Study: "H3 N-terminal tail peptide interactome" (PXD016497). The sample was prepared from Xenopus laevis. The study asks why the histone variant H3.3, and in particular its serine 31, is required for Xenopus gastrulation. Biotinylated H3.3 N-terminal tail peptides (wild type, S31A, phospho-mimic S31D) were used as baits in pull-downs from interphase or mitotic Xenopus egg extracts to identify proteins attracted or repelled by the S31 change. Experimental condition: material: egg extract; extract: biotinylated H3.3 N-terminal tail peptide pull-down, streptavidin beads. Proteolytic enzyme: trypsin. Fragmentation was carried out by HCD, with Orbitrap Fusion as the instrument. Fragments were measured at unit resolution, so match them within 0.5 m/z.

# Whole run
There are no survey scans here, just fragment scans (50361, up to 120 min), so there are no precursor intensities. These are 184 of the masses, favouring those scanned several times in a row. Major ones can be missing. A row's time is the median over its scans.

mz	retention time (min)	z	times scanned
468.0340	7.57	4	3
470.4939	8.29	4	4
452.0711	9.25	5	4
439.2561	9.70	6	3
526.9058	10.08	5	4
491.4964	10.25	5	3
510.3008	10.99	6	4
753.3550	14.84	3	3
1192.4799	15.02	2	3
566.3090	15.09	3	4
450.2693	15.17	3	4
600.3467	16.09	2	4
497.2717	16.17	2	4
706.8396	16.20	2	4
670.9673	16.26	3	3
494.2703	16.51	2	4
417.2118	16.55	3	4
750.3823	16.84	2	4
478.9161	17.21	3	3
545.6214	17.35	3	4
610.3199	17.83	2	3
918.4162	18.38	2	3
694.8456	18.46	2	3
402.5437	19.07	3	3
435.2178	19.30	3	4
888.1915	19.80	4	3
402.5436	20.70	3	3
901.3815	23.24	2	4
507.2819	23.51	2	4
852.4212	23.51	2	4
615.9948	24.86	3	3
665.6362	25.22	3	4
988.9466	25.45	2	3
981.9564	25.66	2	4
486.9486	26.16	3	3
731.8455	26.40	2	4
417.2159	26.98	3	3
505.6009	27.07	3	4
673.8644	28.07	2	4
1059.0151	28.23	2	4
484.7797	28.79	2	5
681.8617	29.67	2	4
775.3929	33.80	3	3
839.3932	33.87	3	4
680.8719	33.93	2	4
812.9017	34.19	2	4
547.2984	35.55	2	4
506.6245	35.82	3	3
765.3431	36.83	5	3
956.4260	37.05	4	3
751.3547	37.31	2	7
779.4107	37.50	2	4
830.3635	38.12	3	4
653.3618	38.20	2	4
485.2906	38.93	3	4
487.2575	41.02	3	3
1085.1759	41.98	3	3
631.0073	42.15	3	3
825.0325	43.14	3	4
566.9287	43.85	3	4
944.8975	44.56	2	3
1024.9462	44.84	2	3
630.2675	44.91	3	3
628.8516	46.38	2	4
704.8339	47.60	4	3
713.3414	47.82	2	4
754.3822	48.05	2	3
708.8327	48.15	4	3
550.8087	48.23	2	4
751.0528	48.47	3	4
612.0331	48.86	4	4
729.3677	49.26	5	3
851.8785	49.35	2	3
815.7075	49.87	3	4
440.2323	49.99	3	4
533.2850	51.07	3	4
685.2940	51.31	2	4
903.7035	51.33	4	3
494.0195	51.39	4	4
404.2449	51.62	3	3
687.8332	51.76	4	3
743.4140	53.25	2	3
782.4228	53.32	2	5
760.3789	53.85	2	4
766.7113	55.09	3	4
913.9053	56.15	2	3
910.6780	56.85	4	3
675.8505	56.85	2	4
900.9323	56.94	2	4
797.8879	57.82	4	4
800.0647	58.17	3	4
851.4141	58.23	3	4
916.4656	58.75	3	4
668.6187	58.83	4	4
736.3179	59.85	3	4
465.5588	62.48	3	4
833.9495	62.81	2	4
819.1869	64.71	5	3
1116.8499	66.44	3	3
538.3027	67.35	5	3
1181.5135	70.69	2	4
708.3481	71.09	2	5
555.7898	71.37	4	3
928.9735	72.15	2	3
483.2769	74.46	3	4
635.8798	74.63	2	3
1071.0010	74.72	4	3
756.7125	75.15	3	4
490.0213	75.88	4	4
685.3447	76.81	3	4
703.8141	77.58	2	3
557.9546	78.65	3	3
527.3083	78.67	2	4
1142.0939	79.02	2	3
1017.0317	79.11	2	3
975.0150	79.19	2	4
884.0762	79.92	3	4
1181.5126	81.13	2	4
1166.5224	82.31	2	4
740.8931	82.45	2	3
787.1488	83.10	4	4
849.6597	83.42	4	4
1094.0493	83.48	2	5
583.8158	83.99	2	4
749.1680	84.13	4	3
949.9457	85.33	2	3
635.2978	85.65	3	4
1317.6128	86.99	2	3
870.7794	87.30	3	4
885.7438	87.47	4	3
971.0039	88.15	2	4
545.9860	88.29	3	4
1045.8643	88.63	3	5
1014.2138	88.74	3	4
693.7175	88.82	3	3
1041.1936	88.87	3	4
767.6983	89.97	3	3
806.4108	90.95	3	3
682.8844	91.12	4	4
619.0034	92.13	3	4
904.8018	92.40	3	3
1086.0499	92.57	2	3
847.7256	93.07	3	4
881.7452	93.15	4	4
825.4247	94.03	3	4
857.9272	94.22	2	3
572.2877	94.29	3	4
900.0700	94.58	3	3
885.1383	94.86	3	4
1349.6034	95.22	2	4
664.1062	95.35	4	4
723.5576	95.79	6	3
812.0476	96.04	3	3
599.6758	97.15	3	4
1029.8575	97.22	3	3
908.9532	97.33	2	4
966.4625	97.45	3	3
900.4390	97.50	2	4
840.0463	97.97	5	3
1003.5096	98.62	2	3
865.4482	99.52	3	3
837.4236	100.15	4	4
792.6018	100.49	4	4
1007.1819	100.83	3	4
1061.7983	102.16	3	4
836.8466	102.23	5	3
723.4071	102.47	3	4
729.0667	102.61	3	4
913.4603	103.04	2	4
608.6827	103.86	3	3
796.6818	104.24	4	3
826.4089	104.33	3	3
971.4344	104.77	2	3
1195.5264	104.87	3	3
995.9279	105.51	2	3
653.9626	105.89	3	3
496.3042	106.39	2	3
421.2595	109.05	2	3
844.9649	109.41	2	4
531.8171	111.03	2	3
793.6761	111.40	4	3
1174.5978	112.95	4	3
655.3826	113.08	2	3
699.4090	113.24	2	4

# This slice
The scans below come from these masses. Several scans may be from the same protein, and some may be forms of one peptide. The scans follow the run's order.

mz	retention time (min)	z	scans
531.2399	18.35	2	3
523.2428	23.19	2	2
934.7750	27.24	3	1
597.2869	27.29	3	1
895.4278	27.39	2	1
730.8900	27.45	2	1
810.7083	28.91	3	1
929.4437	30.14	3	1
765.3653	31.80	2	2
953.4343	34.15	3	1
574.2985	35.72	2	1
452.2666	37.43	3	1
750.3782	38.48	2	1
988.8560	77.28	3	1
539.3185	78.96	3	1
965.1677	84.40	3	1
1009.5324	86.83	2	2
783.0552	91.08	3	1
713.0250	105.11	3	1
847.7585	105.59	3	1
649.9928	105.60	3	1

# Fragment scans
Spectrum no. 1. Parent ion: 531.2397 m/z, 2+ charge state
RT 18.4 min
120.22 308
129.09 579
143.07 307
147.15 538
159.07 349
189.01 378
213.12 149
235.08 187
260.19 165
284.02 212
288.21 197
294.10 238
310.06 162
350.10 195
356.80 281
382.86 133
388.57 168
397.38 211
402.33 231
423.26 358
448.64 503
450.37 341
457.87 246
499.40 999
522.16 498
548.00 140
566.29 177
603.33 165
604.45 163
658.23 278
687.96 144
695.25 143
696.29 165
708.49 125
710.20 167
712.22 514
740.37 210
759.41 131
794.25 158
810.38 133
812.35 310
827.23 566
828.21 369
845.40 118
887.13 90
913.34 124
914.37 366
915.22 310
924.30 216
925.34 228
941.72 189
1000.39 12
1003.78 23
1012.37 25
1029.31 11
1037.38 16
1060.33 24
Best hit: M[+15.9949]SDFDRFK
Probability: 0.99
Matched peaks:
- y1, 147.15
- y2, 294.10
- y3, 450.37
- y5, 712.22
- y5++, 356.80
- y6, 827.23
- y7, 914.37
- y7++, 457.87
- b2, 235.08
- b3, 350.10
- y1-H2O, 129.09
- y5-NH3, 695.25
- y6-NH3, 810.38
- prec-H2O++, 522.16
- y6 isotope, 828.21

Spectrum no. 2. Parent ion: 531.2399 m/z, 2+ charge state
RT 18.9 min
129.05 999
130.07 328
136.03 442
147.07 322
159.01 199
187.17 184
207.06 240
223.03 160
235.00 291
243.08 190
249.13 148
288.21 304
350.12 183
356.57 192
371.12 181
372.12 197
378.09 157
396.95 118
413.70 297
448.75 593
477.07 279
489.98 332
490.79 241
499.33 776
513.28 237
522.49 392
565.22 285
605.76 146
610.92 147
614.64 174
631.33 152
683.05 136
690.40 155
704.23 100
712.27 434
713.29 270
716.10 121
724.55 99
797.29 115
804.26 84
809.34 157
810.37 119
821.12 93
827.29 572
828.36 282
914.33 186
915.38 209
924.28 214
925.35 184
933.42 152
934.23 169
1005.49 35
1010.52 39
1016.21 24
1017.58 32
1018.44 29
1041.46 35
The same precursor as scan 1. The peaks in common include scan 1's b2, b3, y1, y5, y5++, y6 and y7.
Best hit: M[+15.9949]SDFDRFK
Probability: 0.98
Matched peaks:
- y1, 147.07
- y4, 565.22
- y5, 712.27
- y5++, 356.57
- y6, 827.29
- y7, 914.33
- b2, 235.00
- b3, 350.12
- b7, 915.38
- y1-H2O, 129.05
- y6-H2O, 809.34
- y7-H2O++, 448.75
- a2, 207.06
- prec-H2O++, 522.49
- y6 isotope, 828.36

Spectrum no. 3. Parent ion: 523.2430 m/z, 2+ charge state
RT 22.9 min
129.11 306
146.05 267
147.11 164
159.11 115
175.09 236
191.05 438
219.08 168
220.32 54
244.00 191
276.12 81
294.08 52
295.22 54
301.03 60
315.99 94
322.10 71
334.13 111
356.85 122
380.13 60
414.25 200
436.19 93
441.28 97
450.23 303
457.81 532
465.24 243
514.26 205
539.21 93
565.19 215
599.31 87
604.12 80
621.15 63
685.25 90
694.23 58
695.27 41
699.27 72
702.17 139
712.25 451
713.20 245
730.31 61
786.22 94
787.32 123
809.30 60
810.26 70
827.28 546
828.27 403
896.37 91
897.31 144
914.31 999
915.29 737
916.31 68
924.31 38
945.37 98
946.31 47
Compared with scan 1, this peptide measures about 15.99 Da lighter. Recurring here: that scan's y2, y3, y5, y5++, y6, y7 and y7++. Shifted by that mass: scan 1's b2 to 219.08, b3 to 334.13.
Best hit: MSDFDRFK
Probability: 0.99
Matched peaks:
- y2, 294.08
- y3, 450.23
- y4, 565.19
- y5, 712.25
- y5++, 356.85
- y6, 827.28
- y6++, 414.25
- y7, 914.31
- y7++, 457.81
- b2, 219.08
- b3, 334.13
- y1-H2O, 129.11
- y2-H2O, 276.12
- y5-H2O, 694.23
- y6-H2O, 809.30
- y6-NH3, 810.26
- y7-H2O, 896.37
- y7-NH3, 897.31
- b3-H2O, 315.99
- a2, 191.05
- prec-H2O++, 514.26
- y5 isotope, 713.20
- y7 isotope, 915.29

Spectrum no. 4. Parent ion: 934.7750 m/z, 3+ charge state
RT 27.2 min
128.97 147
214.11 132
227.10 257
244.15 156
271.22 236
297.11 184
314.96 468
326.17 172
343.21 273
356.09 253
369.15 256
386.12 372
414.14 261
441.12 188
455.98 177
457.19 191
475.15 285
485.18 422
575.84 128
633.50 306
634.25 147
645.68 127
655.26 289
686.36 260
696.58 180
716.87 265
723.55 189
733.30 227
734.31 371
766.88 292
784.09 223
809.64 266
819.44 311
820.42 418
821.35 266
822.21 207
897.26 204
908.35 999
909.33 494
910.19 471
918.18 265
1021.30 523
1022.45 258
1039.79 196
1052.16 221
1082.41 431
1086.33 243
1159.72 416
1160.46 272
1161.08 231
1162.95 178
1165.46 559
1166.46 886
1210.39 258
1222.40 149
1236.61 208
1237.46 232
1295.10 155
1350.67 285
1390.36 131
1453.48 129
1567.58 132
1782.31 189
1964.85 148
Best hit: VNEAAPEKPQDDSANAGSISSTSASVNR
Probability: 0.90
Matched peaks:
- y4, 475.15
- y6, 633.50
- y7, 734.31
- y9, 908.35
- y10, 1021.30
- y12, 1165.46
- y13, 1236.61
- y14, 1350.67
- y23++, 1159.72
- y26++, 1295.10
- b2, 214.11
- b3, 343.21
- b4, 414.14
- b5, 485.18
- b7++, 356.09
- b15++, 784.09
- b16++, 819.44
- y2-H2O, 271.22
- b3-NH3, 326.17
- b20-NH3, 1964.85
- a3, 314.96
- a4, 386.12
- y4-H2O or a5, 457.19
- y9 isotope, 909.33
- y10 isotope, 1022.45

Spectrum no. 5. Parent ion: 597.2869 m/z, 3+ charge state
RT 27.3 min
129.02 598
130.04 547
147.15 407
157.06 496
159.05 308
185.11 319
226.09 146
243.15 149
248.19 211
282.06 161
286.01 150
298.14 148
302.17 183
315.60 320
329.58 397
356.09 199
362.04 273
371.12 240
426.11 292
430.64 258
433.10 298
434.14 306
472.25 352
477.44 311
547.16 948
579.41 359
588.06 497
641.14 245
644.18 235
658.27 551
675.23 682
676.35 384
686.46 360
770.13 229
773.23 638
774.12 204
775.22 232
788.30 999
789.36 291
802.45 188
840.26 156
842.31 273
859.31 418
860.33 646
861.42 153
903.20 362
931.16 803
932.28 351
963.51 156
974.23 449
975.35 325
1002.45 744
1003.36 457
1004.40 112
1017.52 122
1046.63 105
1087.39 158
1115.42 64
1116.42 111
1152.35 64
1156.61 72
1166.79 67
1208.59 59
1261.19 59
Best hit: GREEWDSAALQNANTK
Probability: 0.99
Matched peaks:
- y1, 147.15
- y2, 248.19
- y3, 362.04
- y4, 433.10
- y5, 547.16
- y6, 675.23
- y7, 788.30
- y8, 859.31
- y10, 1017.52
- b4, 472.25
- b5, 658.27
- b5++, 329.58
- b6, 773.23
- b7, 860.33
- b8, 931.16
- b9, 1002.45
- b10, 1115.42
- y1-H2O, 129.02
- b5-NH3, 641.14
- b7++ or y8++, 430.64
- b7-H2O or y8-NH3, 842.31
- imm(W), 159.05
- y6 isotope, 676.35
- b6 isotope, 774.12
- y7 isotope, 789.36
- b7 isotope, 861.42
- b8 isotope, 932.28
- b9 isotope, 1003.36

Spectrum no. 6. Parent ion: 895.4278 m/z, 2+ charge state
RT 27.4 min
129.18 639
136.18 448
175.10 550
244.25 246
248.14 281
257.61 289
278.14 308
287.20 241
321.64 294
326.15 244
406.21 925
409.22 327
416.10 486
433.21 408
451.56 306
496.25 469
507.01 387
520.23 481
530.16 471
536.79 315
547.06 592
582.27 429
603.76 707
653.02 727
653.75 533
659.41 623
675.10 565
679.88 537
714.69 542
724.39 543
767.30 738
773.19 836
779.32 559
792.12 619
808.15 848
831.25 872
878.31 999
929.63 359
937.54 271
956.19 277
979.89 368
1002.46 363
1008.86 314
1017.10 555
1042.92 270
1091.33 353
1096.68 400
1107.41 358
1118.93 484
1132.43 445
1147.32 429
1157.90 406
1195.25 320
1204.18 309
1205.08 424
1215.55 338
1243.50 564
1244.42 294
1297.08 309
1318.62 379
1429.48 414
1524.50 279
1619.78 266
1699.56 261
Same neutral mass as scan 5, in a different charge state and at about the same time. Shared peaks include scan 5's b6, y2, y4, y5, y6 and y10.
Best hit: GREEWDSAALQNANTK
Probability: 0.99
Matched peaks:
- y2, 248.14
- y4, 433.21
- y5, 547.06
- y6, 675.10
- y10, 1017.10
- y11, 1132.43
- y12, 1318.62
- y13++, 724.39
- b6, 773.19
- b11, 1243.50
- b3-NH3, 326.15
- b14-H2O, 1524.50
- b11 isotope, 1244.42

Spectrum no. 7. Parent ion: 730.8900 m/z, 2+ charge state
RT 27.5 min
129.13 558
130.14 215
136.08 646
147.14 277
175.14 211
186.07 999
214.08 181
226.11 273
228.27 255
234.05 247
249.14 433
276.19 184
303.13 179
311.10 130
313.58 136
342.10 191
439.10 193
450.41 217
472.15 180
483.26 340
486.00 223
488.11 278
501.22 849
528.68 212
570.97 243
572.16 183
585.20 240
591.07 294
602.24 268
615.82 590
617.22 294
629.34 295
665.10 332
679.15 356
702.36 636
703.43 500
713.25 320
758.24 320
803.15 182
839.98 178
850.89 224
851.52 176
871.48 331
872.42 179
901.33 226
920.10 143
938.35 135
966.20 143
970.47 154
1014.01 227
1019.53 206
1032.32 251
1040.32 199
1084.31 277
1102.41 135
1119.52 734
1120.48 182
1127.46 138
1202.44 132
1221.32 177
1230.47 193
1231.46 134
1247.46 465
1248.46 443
Best hit: NVQTFLEQPKEK
Probability: 0.99
Matched peaks:
- y1, 147.14
- y2, 276.19
- y4, 501.22
- y5, 629.34
- y6, 758.24
- y7, 871.48
- y9, 1119.52
- y10, 1247.46
- b2, 214.08
- b3, 342.10
- y1-H2O, 129.13
- a2, 186.07
- y7 isotope, 872.42
- y9 isotope, 1120.48
- y10 isotope, 1248.46

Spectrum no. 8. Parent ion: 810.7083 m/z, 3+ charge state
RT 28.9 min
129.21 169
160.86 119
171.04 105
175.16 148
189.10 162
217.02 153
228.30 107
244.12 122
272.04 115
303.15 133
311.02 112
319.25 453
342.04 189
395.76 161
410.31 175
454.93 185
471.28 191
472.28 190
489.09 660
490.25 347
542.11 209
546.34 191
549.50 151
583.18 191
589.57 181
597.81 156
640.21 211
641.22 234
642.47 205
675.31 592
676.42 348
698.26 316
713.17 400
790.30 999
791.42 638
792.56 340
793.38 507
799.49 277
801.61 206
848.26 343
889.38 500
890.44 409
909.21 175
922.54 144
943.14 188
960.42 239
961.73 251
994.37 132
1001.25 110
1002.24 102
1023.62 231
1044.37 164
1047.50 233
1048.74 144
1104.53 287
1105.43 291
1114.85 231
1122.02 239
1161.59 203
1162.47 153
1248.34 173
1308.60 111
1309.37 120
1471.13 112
Best hit: TSPADHGGSVGSESGGSAVDSVAVSGR
Probability: 0.99
Matched peaks:
- y1, 175.16
- y3, 319.25
- y5, 489.09
- y7, 675.31
- y8, 790.30
- y8++, 395.76
- y9, 889.38
- y10, 960.42
- y11, 1047.50
- y12, 1104.53
- y13, 1161.59
- y25++, 1122.02
- b2, 189.10
- b10, 909.21
- y5-H2O, 471.28
- b2-H2O, 171.04
- y8 isotope, 791.42
- y13 isotope, 1162.47

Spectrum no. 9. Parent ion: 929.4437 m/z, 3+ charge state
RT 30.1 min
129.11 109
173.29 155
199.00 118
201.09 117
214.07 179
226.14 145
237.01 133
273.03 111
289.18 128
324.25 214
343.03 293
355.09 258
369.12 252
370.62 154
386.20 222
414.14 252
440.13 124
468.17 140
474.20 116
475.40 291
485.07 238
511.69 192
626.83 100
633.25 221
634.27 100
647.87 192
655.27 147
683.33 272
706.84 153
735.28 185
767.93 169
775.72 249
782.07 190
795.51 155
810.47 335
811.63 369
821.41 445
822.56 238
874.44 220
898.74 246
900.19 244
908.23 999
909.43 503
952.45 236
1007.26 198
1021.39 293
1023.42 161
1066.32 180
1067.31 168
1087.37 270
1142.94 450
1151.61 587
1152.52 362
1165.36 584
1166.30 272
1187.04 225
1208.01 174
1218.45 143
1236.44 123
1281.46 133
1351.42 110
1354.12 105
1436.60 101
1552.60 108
Best hit: VNEAAPEKPQDDAANAGSISSTSASVNR
Probability: 0.99
Matched peaks:
- y2, 289.18
- y6, 633.25
- y8, 821.41
- y9, 908.23
- y10, 1021.39
- y12, 1165.36
- y13, 1236.44
- y23++, 1151.61
- y24++, 1187.04
- b2, 214.07
- b3, 343.03
- b4, 414.14
- b5, 485.07
- b12++, 647.87
- b14, 1436.60
- b15++, 775.72
- b16++, 811.63
- y13-H2O, 1218.45
- b5-NH3, 468.17
- b18-H2O++, 874.44
- y23-NH3++ or y23-H2O++, 1142.94
- y6 isotope, 634.27
- y8 isotope, 822.56
- y9 isotope, 909.43
- y12 isotope, 1166.30

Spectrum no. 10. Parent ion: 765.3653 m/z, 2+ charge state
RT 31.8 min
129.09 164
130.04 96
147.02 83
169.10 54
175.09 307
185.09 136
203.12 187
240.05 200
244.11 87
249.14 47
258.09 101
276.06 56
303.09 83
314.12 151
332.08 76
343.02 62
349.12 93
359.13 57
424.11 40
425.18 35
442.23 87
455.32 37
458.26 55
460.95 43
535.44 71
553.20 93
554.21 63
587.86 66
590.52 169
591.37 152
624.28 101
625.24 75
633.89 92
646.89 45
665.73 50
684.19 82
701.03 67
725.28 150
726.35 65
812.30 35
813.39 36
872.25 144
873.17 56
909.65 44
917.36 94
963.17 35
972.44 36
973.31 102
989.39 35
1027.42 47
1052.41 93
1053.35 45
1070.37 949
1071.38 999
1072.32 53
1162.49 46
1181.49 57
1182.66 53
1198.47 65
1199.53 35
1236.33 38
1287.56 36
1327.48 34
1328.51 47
Best hit: TTEQPTFTASQYR
Probability: 0.99
Matched peaks:
- y4, 553.20
- y5, 624.28
- y6, 725.28
- y7, 872.25
- y8, 973.31
- y9, 1070.37
- y10, 1198.47
- b2, 203.12
- b3, 332.08
- y9-H2O, 1052.41
- y10-NH3, 1181.49
- b2-H2O, 185.09
- b3-H2O, 314.12
- b4-H2O, 442.23
- y1 or a2, 175.09
- y6 isotope, 726.35
- y7 isotope, 873.17
- y10-NH3 isotope, 1182.66
- y10 isotope, 1199.53

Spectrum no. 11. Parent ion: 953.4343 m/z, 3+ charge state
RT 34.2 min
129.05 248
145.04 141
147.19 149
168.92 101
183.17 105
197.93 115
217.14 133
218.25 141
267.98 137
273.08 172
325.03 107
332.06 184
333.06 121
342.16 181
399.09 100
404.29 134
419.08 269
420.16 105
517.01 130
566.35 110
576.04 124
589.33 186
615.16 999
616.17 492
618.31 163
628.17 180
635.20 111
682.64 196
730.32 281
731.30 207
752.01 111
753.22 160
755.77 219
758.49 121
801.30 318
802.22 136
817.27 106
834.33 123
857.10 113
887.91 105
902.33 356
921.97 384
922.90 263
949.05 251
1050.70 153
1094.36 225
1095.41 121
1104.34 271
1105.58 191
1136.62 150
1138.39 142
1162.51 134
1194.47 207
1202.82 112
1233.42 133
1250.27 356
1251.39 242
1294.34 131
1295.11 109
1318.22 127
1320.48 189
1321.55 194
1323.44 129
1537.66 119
Best hit: GAGSSPLTSHAQVESESEDSTADPVSNAK
Probability: 0.99
Matched peaks:
- y3, 332.06
- y4, 419.08
- y6, 615.16
- y7, 730.32
- y8, 801.30
- y9, 902.33
- y11, 1104.34
- y12, 1233.42
- y13, 1320.48
- y24++, 1250.27
- b4, 273.08
- b27++, 1321.55
- b2 or y1-H2O, 129.05
- b12 or y21++, 1094.36
- y4 isotope, 420.16
- y6 isotope, 616.17
- y8 isotope, 802.22

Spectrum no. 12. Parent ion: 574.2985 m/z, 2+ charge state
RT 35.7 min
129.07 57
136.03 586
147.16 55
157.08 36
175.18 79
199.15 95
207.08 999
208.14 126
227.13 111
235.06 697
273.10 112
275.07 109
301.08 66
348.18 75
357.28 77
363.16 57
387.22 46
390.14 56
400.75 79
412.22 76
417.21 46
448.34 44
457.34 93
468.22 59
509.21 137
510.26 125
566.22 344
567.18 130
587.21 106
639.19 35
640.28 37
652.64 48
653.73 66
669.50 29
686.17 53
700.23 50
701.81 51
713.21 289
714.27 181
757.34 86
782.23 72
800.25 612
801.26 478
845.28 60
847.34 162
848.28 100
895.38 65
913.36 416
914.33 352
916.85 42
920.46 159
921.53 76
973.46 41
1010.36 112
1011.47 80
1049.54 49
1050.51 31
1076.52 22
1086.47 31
Best hit: AYLSFGPHAGK
Probability: 0.99
Matched peaks:
- y1, 147.16
- y3, 275.07
- y4, 412.22
- y5, 509.21
- y6, 566.22
- y7, 713.21
- y7++, 357.28
- y8, 800.25
- y8++, 400.75
- y9, 913.36
- y9++, 457.34
- y10, 1076.52
- b2, 235.06
- b3, 348.18
- b6, 639.19
- y1-H2O, 129.07
- y8-H2O, 782.23
- y9-H2O, 895.38
- b4-H2O, 417.21
- a2, 207.08
- a10, 973.46
- imm(Y), 136.03
- y6 isotope, 567.18

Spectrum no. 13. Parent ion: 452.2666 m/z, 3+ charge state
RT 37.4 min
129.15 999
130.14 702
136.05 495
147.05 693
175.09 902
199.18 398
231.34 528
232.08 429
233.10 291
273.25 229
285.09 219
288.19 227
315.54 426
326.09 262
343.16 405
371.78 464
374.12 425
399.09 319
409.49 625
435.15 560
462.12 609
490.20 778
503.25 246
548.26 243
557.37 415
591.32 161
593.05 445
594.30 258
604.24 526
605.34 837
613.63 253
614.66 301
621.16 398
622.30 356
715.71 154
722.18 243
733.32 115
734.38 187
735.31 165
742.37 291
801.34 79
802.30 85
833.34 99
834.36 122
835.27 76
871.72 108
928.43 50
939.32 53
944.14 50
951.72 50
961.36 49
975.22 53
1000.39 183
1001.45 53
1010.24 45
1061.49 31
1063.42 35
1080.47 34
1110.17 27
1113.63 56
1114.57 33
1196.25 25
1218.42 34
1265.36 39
Best hit: KLLEEHGIFLR
Probability: 0.99
Matched peaks:
- y1, 175.09
- y2, 288.19
- y3, 435.15
- y4, 548.26
- y5, 605.34
- y6, 742.37
- y6++, 371.78
- y8, 1000.39
- y9, 1113.63
- y9++, 557.37
- y10+++, 409.49
- b10++, 591.32
- b6-NH3, 733.32
- y8 isotope, 1001.45
- y9 isotope, 1114.57

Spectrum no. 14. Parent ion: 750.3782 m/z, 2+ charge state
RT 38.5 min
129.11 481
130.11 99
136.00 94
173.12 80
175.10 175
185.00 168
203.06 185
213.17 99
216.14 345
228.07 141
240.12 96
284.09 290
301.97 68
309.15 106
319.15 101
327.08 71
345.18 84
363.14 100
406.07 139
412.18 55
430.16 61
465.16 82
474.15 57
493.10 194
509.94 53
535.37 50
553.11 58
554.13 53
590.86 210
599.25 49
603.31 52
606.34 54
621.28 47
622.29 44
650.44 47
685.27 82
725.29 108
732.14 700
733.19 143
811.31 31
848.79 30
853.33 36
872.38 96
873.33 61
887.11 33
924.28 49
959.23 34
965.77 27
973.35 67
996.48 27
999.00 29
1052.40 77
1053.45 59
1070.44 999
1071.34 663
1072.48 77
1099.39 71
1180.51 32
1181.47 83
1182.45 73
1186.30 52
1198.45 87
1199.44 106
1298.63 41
Best hit: TTVQPTFTASQYR
Probability: 0.99
Matched peaks:
- y4, 553.11
- y6, 725.29
- y6++, 363.14
- y7, 872.38
- y8, 973.35
- y9, 1070.44
- y10, 1198.45
- b2, 203.06
- b4, 430.16
- y5-H2O, 606.34
- y9-H2O, 1052.40
- y10-H2O, 1180.51
- y10-NH3, 1181.47
- y10-H2O++, 590.86
- b2-H2O, 185.00
- b3-H2O, 284.09
- b4-H2O, 412.18
- y1 or a2, 175.10
- imm(Y), 136.00
- y7 isotope, 873.33
- y9 isotope, 1071.34
- y10-NH3 isotope, 1182.45

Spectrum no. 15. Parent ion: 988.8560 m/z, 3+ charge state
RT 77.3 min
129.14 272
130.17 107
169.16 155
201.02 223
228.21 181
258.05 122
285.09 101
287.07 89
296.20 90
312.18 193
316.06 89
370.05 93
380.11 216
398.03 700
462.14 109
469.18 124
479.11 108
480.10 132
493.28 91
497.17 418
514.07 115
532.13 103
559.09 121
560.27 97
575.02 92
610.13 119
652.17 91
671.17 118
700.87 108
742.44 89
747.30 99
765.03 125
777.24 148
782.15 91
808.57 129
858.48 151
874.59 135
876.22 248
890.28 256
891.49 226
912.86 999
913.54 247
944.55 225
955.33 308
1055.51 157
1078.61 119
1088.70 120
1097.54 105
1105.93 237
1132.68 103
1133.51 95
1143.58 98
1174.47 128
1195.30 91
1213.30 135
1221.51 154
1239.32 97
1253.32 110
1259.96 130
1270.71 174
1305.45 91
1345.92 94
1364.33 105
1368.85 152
Best hit: EVPVDTLTTVKPYSNEIHAQAPQWLK
Probability: 0.90
Matched peaks:
- y6, 742.44
- y9, 1078.61
- y16++, 955.33
- y21++, 1213.30
- y22++, 1270.71
- y24++, 1368.85
- y24+++, 912.86
- y1-H2O, 129.14
- b10 or y18++, 1055.51

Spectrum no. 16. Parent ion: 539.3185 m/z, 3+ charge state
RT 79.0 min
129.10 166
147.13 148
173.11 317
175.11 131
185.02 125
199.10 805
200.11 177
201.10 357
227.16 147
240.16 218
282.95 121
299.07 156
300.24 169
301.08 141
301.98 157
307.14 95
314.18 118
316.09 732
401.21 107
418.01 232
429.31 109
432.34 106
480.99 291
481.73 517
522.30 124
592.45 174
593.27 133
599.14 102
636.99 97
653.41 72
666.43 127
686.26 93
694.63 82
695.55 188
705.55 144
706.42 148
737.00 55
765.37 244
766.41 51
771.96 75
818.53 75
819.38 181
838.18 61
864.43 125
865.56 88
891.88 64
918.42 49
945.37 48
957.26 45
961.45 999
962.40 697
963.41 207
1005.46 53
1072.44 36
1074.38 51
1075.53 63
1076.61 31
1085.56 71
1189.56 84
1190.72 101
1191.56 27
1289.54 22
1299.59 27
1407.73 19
Best hit: IISLDLPVAEVYKR
Probability: 0.99
Matched peaks:
- y1, 175.11
- y6, 765.37
- y7, 864.43
- y8, 961.45
- y8++, 481.73
- y9, 1074.38
- y10, 1189.56
- y12++, 695.55
- b2, 227.16
- b3, 314.18
- a2, 199.10
- y6 isotope, 766.41
- y7 isotope, 865.56
- y8 isotope, 962.40

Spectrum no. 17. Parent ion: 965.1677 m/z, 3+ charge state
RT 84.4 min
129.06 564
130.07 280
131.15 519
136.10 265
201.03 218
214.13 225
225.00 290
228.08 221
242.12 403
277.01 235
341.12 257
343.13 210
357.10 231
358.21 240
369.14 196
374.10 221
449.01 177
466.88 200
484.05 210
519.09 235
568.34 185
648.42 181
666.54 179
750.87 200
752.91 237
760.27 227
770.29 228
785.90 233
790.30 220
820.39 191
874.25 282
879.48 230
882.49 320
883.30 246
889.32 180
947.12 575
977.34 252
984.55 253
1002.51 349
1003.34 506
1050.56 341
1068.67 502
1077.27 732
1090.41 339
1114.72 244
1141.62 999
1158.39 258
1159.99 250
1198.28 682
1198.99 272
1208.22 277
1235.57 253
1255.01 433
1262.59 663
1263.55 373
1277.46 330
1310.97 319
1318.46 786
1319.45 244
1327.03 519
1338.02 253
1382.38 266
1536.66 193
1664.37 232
Best hit: LQQELEFLEVQEEYIKDEQKNLK
Probability: 0.99
Matched peaks:
- y3, 374.10
- y7, 874.25
- y8, 1002.51
- y12, 1536.66
- y14++, 882.49
- y15++, 947.12
- y16++, 1003.34
- y17++, 1077.27
- y18++, 1141.62
- y19++, 1198.28
- y20++, 1262.59
- y21++, 1327.03
- b2, 242.12
- y1-H2O, 129.06
- y3-NH3, 357.10
- b2-NH3, 225.00
- a2, 214.13
- y8-H2O or b8-NH3, 984.55
- imm(Y), 136.10

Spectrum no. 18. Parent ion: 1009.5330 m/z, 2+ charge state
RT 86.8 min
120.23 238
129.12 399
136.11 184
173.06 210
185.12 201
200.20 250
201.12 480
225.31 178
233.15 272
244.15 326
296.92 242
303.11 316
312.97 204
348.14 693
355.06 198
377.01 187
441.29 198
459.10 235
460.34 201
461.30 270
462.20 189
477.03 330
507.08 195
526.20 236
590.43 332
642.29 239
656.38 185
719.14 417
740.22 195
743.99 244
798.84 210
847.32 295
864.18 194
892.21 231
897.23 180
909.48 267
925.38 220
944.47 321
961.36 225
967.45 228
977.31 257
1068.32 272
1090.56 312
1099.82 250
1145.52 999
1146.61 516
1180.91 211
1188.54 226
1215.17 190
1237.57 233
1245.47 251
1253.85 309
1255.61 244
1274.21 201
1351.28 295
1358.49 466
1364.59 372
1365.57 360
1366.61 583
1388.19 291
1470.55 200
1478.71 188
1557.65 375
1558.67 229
Best hit: SIFIAQNVANLQELGGSEK
Probability: 0.99
Matched peaks:
- y5, 477.03
- y6, 590.43
- y7, 719.14
- y8, 847.32
- y11, 1145.52
- y13, 1358.49
- y14++, 743.99
- y15, 1557.65
- y17++, 909.48
- b2, 201.12
- b3, 348.14
- b4, 461.30
- b9, 944.47
- y1-H2O, 129.12
- y5-H2O, 459.10
- b6-H2O, 642.29
- a2, 173.06
- imm(F), 120.23
- y11 isotope, 1146.61
- y15 isotope, 1558.67

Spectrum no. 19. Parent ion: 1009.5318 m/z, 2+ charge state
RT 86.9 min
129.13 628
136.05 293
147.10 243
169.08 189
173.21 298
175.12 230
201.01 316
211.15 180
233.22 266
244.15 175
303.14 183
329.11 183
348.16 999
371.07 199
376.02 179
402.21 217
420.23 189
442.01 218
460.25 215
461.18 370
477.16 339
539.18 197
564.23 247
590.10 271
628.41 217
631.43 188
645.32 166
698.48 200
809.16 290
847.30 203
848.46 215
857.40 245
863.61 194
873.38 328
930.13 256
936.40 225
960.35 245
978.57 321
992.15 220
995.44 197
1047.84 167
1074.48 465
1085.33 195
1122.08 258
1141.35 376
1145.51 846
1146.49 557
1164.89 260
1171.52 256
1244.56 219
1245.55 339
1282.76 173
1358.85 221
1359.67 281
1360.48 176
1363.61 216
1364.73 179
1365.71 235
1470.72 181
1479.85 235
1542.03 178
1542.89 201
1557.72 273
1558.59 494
The same precursor as scan 18 and at about the same time. Recurring here: that scan's b2, b3, b4, y5, y6, y8, y11 and y15.
Best hit: SIFIAQNVANLQELGGSEK
Probability: 0.99
Matched peaks:
- y1, 147.10
- y4, 420.23
- y5, 477.16
- y6, 590.10
- y8, 847.30
- y9, 960.35
- y10, 1074.48
- y11, 1145.51
- y12, 1244.56
- y15, 1557.72
- b2, 201.01
- b3, 348.16
- b4, 461.18
- b8, 873.38
- b11, 1171.52
- y1-H2O, 129.13
- y4-H2O, 402.21
- y11-H2O++, 564.23
- y11 isotope, 1146.49

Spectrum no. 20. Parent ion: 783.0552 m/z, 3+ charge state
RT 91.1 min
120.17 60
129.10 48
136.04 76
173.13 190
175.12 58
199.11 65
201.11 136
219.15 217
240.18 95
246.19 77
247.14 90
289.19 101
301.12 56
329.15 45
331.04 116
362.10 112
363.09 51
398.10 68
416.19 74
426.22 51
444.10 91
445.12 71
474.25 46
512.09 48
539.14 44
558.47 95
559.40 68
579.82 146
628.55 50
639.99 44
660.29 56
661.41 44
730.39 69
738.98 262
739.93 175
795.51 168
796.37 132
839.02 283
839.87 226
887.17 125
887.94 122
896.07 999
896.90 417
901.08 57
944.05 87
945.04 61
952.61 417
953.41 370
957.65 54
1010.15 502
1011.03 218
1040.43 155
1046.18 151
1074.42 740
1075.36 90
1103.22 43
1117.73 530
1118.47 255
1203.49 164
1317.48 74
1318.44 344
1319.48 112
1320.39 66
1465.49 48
Best hit: ISGADINSICQEAGMLAVRENR
Probability: 0.99
Matched peaks:
- y1, 175.12
- y2, 289.19
- y13++, 738.98
- y14++, 795.51
- y15++, 839.02
- y16++, 896.07
- y17++, 952.61
- y18++, 1010.15
- y20++, 1074.42
- y21++, 1117.73
- b2, 201.11
- b4, 329.15
- b5, 444.10
- b3-H2O, 240.18
- b5-H2O, 426.22
- b6-H2O, 539.14
- a2, 173.13
- a4, 301.12
- y16-H2O++ or b18++, 887.17

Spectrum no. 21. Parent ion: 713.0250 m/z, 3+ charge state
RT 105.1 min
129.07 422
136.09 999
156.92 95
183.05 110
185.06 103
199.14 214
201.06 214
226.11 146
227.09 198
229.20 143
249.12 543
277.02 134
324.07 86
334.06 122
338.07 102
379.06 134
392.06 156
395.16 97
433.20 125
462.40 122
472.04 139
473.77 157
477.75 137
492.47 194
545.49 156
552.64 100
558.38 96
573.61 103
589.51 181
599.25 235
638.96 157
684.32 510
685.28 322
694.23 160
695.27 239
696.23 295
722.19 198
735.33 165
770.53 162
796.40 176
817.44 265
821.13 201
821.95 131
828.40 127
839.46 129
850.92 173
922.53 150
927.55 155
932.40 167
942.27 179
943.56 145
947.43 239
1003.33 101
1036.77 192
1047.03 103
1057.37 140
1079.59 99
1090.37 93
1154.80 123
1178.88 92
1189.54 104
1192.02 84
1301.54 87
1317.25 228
Best hit: none found

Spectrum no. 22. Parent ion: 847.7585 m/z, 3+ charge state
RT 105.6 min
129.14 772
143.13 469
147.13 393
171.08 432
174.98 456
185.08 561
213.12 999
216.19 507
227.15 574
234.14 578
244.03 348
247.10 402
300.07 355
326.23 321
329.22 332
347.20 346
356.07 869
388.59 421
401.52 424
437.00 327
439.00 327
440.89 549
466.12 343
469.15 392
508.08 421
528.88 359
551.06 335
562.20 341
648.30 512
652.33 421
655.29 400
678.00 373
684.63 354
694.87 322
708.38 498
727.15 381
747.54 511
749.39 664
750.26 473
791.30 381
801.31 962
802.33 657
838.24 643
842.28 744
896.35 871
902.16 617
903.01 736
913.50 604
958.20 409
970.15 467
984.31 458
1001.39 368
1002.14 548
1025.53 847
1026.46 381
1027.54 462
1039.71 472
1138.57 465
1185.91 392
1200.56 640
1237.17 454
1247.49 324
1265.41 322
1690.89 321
Best hit: FVTQSSSVPDPEELEFTTSLISK
Probability: 0.99
Matched peaks:
- y1, 147.13
- y2, 234.14
- y3, 347.20
- y6, 648.30
- y7, 749.39
- y8, 896.35
- y9, 1025.53
- y10, 1138.57
- y13++, 747.54
- y16++, 903.01
- b2, 247.10
- y9 isotope, 1026.46

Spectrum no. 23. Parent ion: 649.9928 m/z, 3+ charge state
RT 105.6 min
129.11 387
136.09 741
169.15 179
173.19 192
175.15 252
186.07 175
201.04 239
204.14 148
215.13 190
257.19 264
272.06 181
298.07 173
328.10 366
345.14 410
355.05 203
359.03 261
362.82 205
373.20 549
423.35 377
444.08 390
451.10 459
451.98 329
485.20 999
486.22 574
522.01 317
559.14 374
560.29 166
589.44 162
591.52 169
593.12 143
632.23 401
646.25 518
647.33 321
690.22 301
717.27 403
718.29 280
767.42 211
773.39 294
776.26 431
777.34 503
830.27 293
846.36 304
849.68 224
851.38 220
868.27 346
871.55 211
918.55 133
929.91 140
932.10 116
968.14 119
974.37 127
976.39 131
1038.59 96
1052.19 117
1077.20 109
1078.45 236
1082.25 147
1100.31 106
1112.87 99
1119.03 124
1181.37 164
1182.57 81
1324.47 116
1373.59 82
Relative to scan 20, this peptide measures about 399.19 Da lighter. Recurring here: scan 20's b2, b5 and y1.
Best hit: ISGADINSICQEAGMLAVR
Probability: 0.99
Matched peaks:
- y1, 175.15
- y3, 345.14
- y3++, 173.19
- y6, 646.25
- y7, 717.27
- y7++, 359.03
- y8, 846.36
- b2, 201.04
- b5, 444.08
- y3-NH3, 328.10
- y13-H2O, 1373.59
- y9 or b10, 974.37

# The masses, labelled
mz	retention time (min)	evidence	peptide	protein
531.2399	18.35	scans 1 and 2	M[+15.9949]SDFDRFK	Large ribosomal subunit protein eL14 (A0A1L8FWH1)
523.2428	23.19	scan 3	MSDFDRFK	Large ribosomal subunit protein eL14 (A0A1L8FWH1)
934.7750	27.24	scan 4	VNEAAPEKPQDDSANAGSISSTSASVNR	UBR-type domain-containing protein (A0A974HB40)
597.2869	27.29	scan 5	GREEWDSAALQNANTK	UBR-type domain-containing protein (A0A974HB40)
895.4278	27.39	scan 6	GREEWDSAALQNANTK	UBR-type domain-containing protein (A0A974HB40)
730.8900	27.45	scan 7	NVQTFLEQPKEK	UBR-type domain-containing protein (A0A974HB40)
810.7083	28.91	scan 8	TSPADHGGSVGSESGGSAVDSVAVSGR	a variant or close relative of UBR-type domain-containing protein (A0A974HB40)
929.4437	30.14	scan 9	VNEAAPEKPQDDAANAGSISSTSASVNR	a variant or close relative of UBR-type domain-containing protein (A0A974HB40)
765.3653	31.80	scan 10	TTEQPTFTASQYR	UBR-type domain-containing protein (A0A974HB40)
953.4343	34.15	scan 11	GAGSSPLTSHAQVESESEDSTADPVSNAK	UBR-type domain-containing protein (A0A974HB40)
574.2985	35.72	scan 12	AYLSFGPHAGK	Large ribosomal subunit protein eL14 (A0A1L8FWH1)
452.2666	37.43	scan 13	KLLEEHGIFLR	UBR-type domain-containing protein (A0A974HB40)
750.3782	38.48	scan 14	TTVQPTFTASQYR	a variant or close relative of UBR-type domain-containing protein (A0A974HB40)
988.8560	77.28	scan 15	EVPVDTLTTVKPYSNEIHAQAPQWLK	UBR-type domain-containing protein (A0A974HB40)
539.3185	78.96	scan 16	IISLDLPVAEVYKR	UBR-type domain-containing protein (A0A974HB40)
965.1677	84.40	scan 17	LQQELEFLEVQEEYIKDEQKNLK	psmc4.L
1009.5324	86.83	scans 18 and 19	SIFIAQNVANLQELGGSEK	UBR-type domain-containing protein (A0A974HB40)
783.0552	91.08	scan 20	ISGADINSICQEAGMLAVRENR	psmc4.L
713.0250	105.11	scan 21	unassigned	-
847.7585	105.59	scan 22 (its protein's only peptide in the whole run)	FVTQSSSVPDPEELEFTTSLISK	rabggta.L (rests on one peptide)
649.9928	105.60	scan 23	ISGADINSICQEAGMLAVR	psmc4.L

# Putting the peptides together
- Scans 1, 2, 3 and 12: 2 peptides of Large ribosomal subunit protein eL14 (LOC121394610, A0A1L8FWH1). These scans cover residues 13-23 and 104-111 of its 138 residues.
- Scans 4, 5, 6, 7, 8, 9, 10, 11, 13, 14, 15, 16, 18 and 19: 12 peptides of UBR-type domain-containing protein (XELAEV_18037980mg, A0A974HB40) or of its close relatives.
- Scans 17, 20 and 23: 3 peptides of 26S proteasome regulatory subunit 6B (psmc4.L, Q6PAD3). These scans cover residues 49-71 and 372-393 of its 420 residues.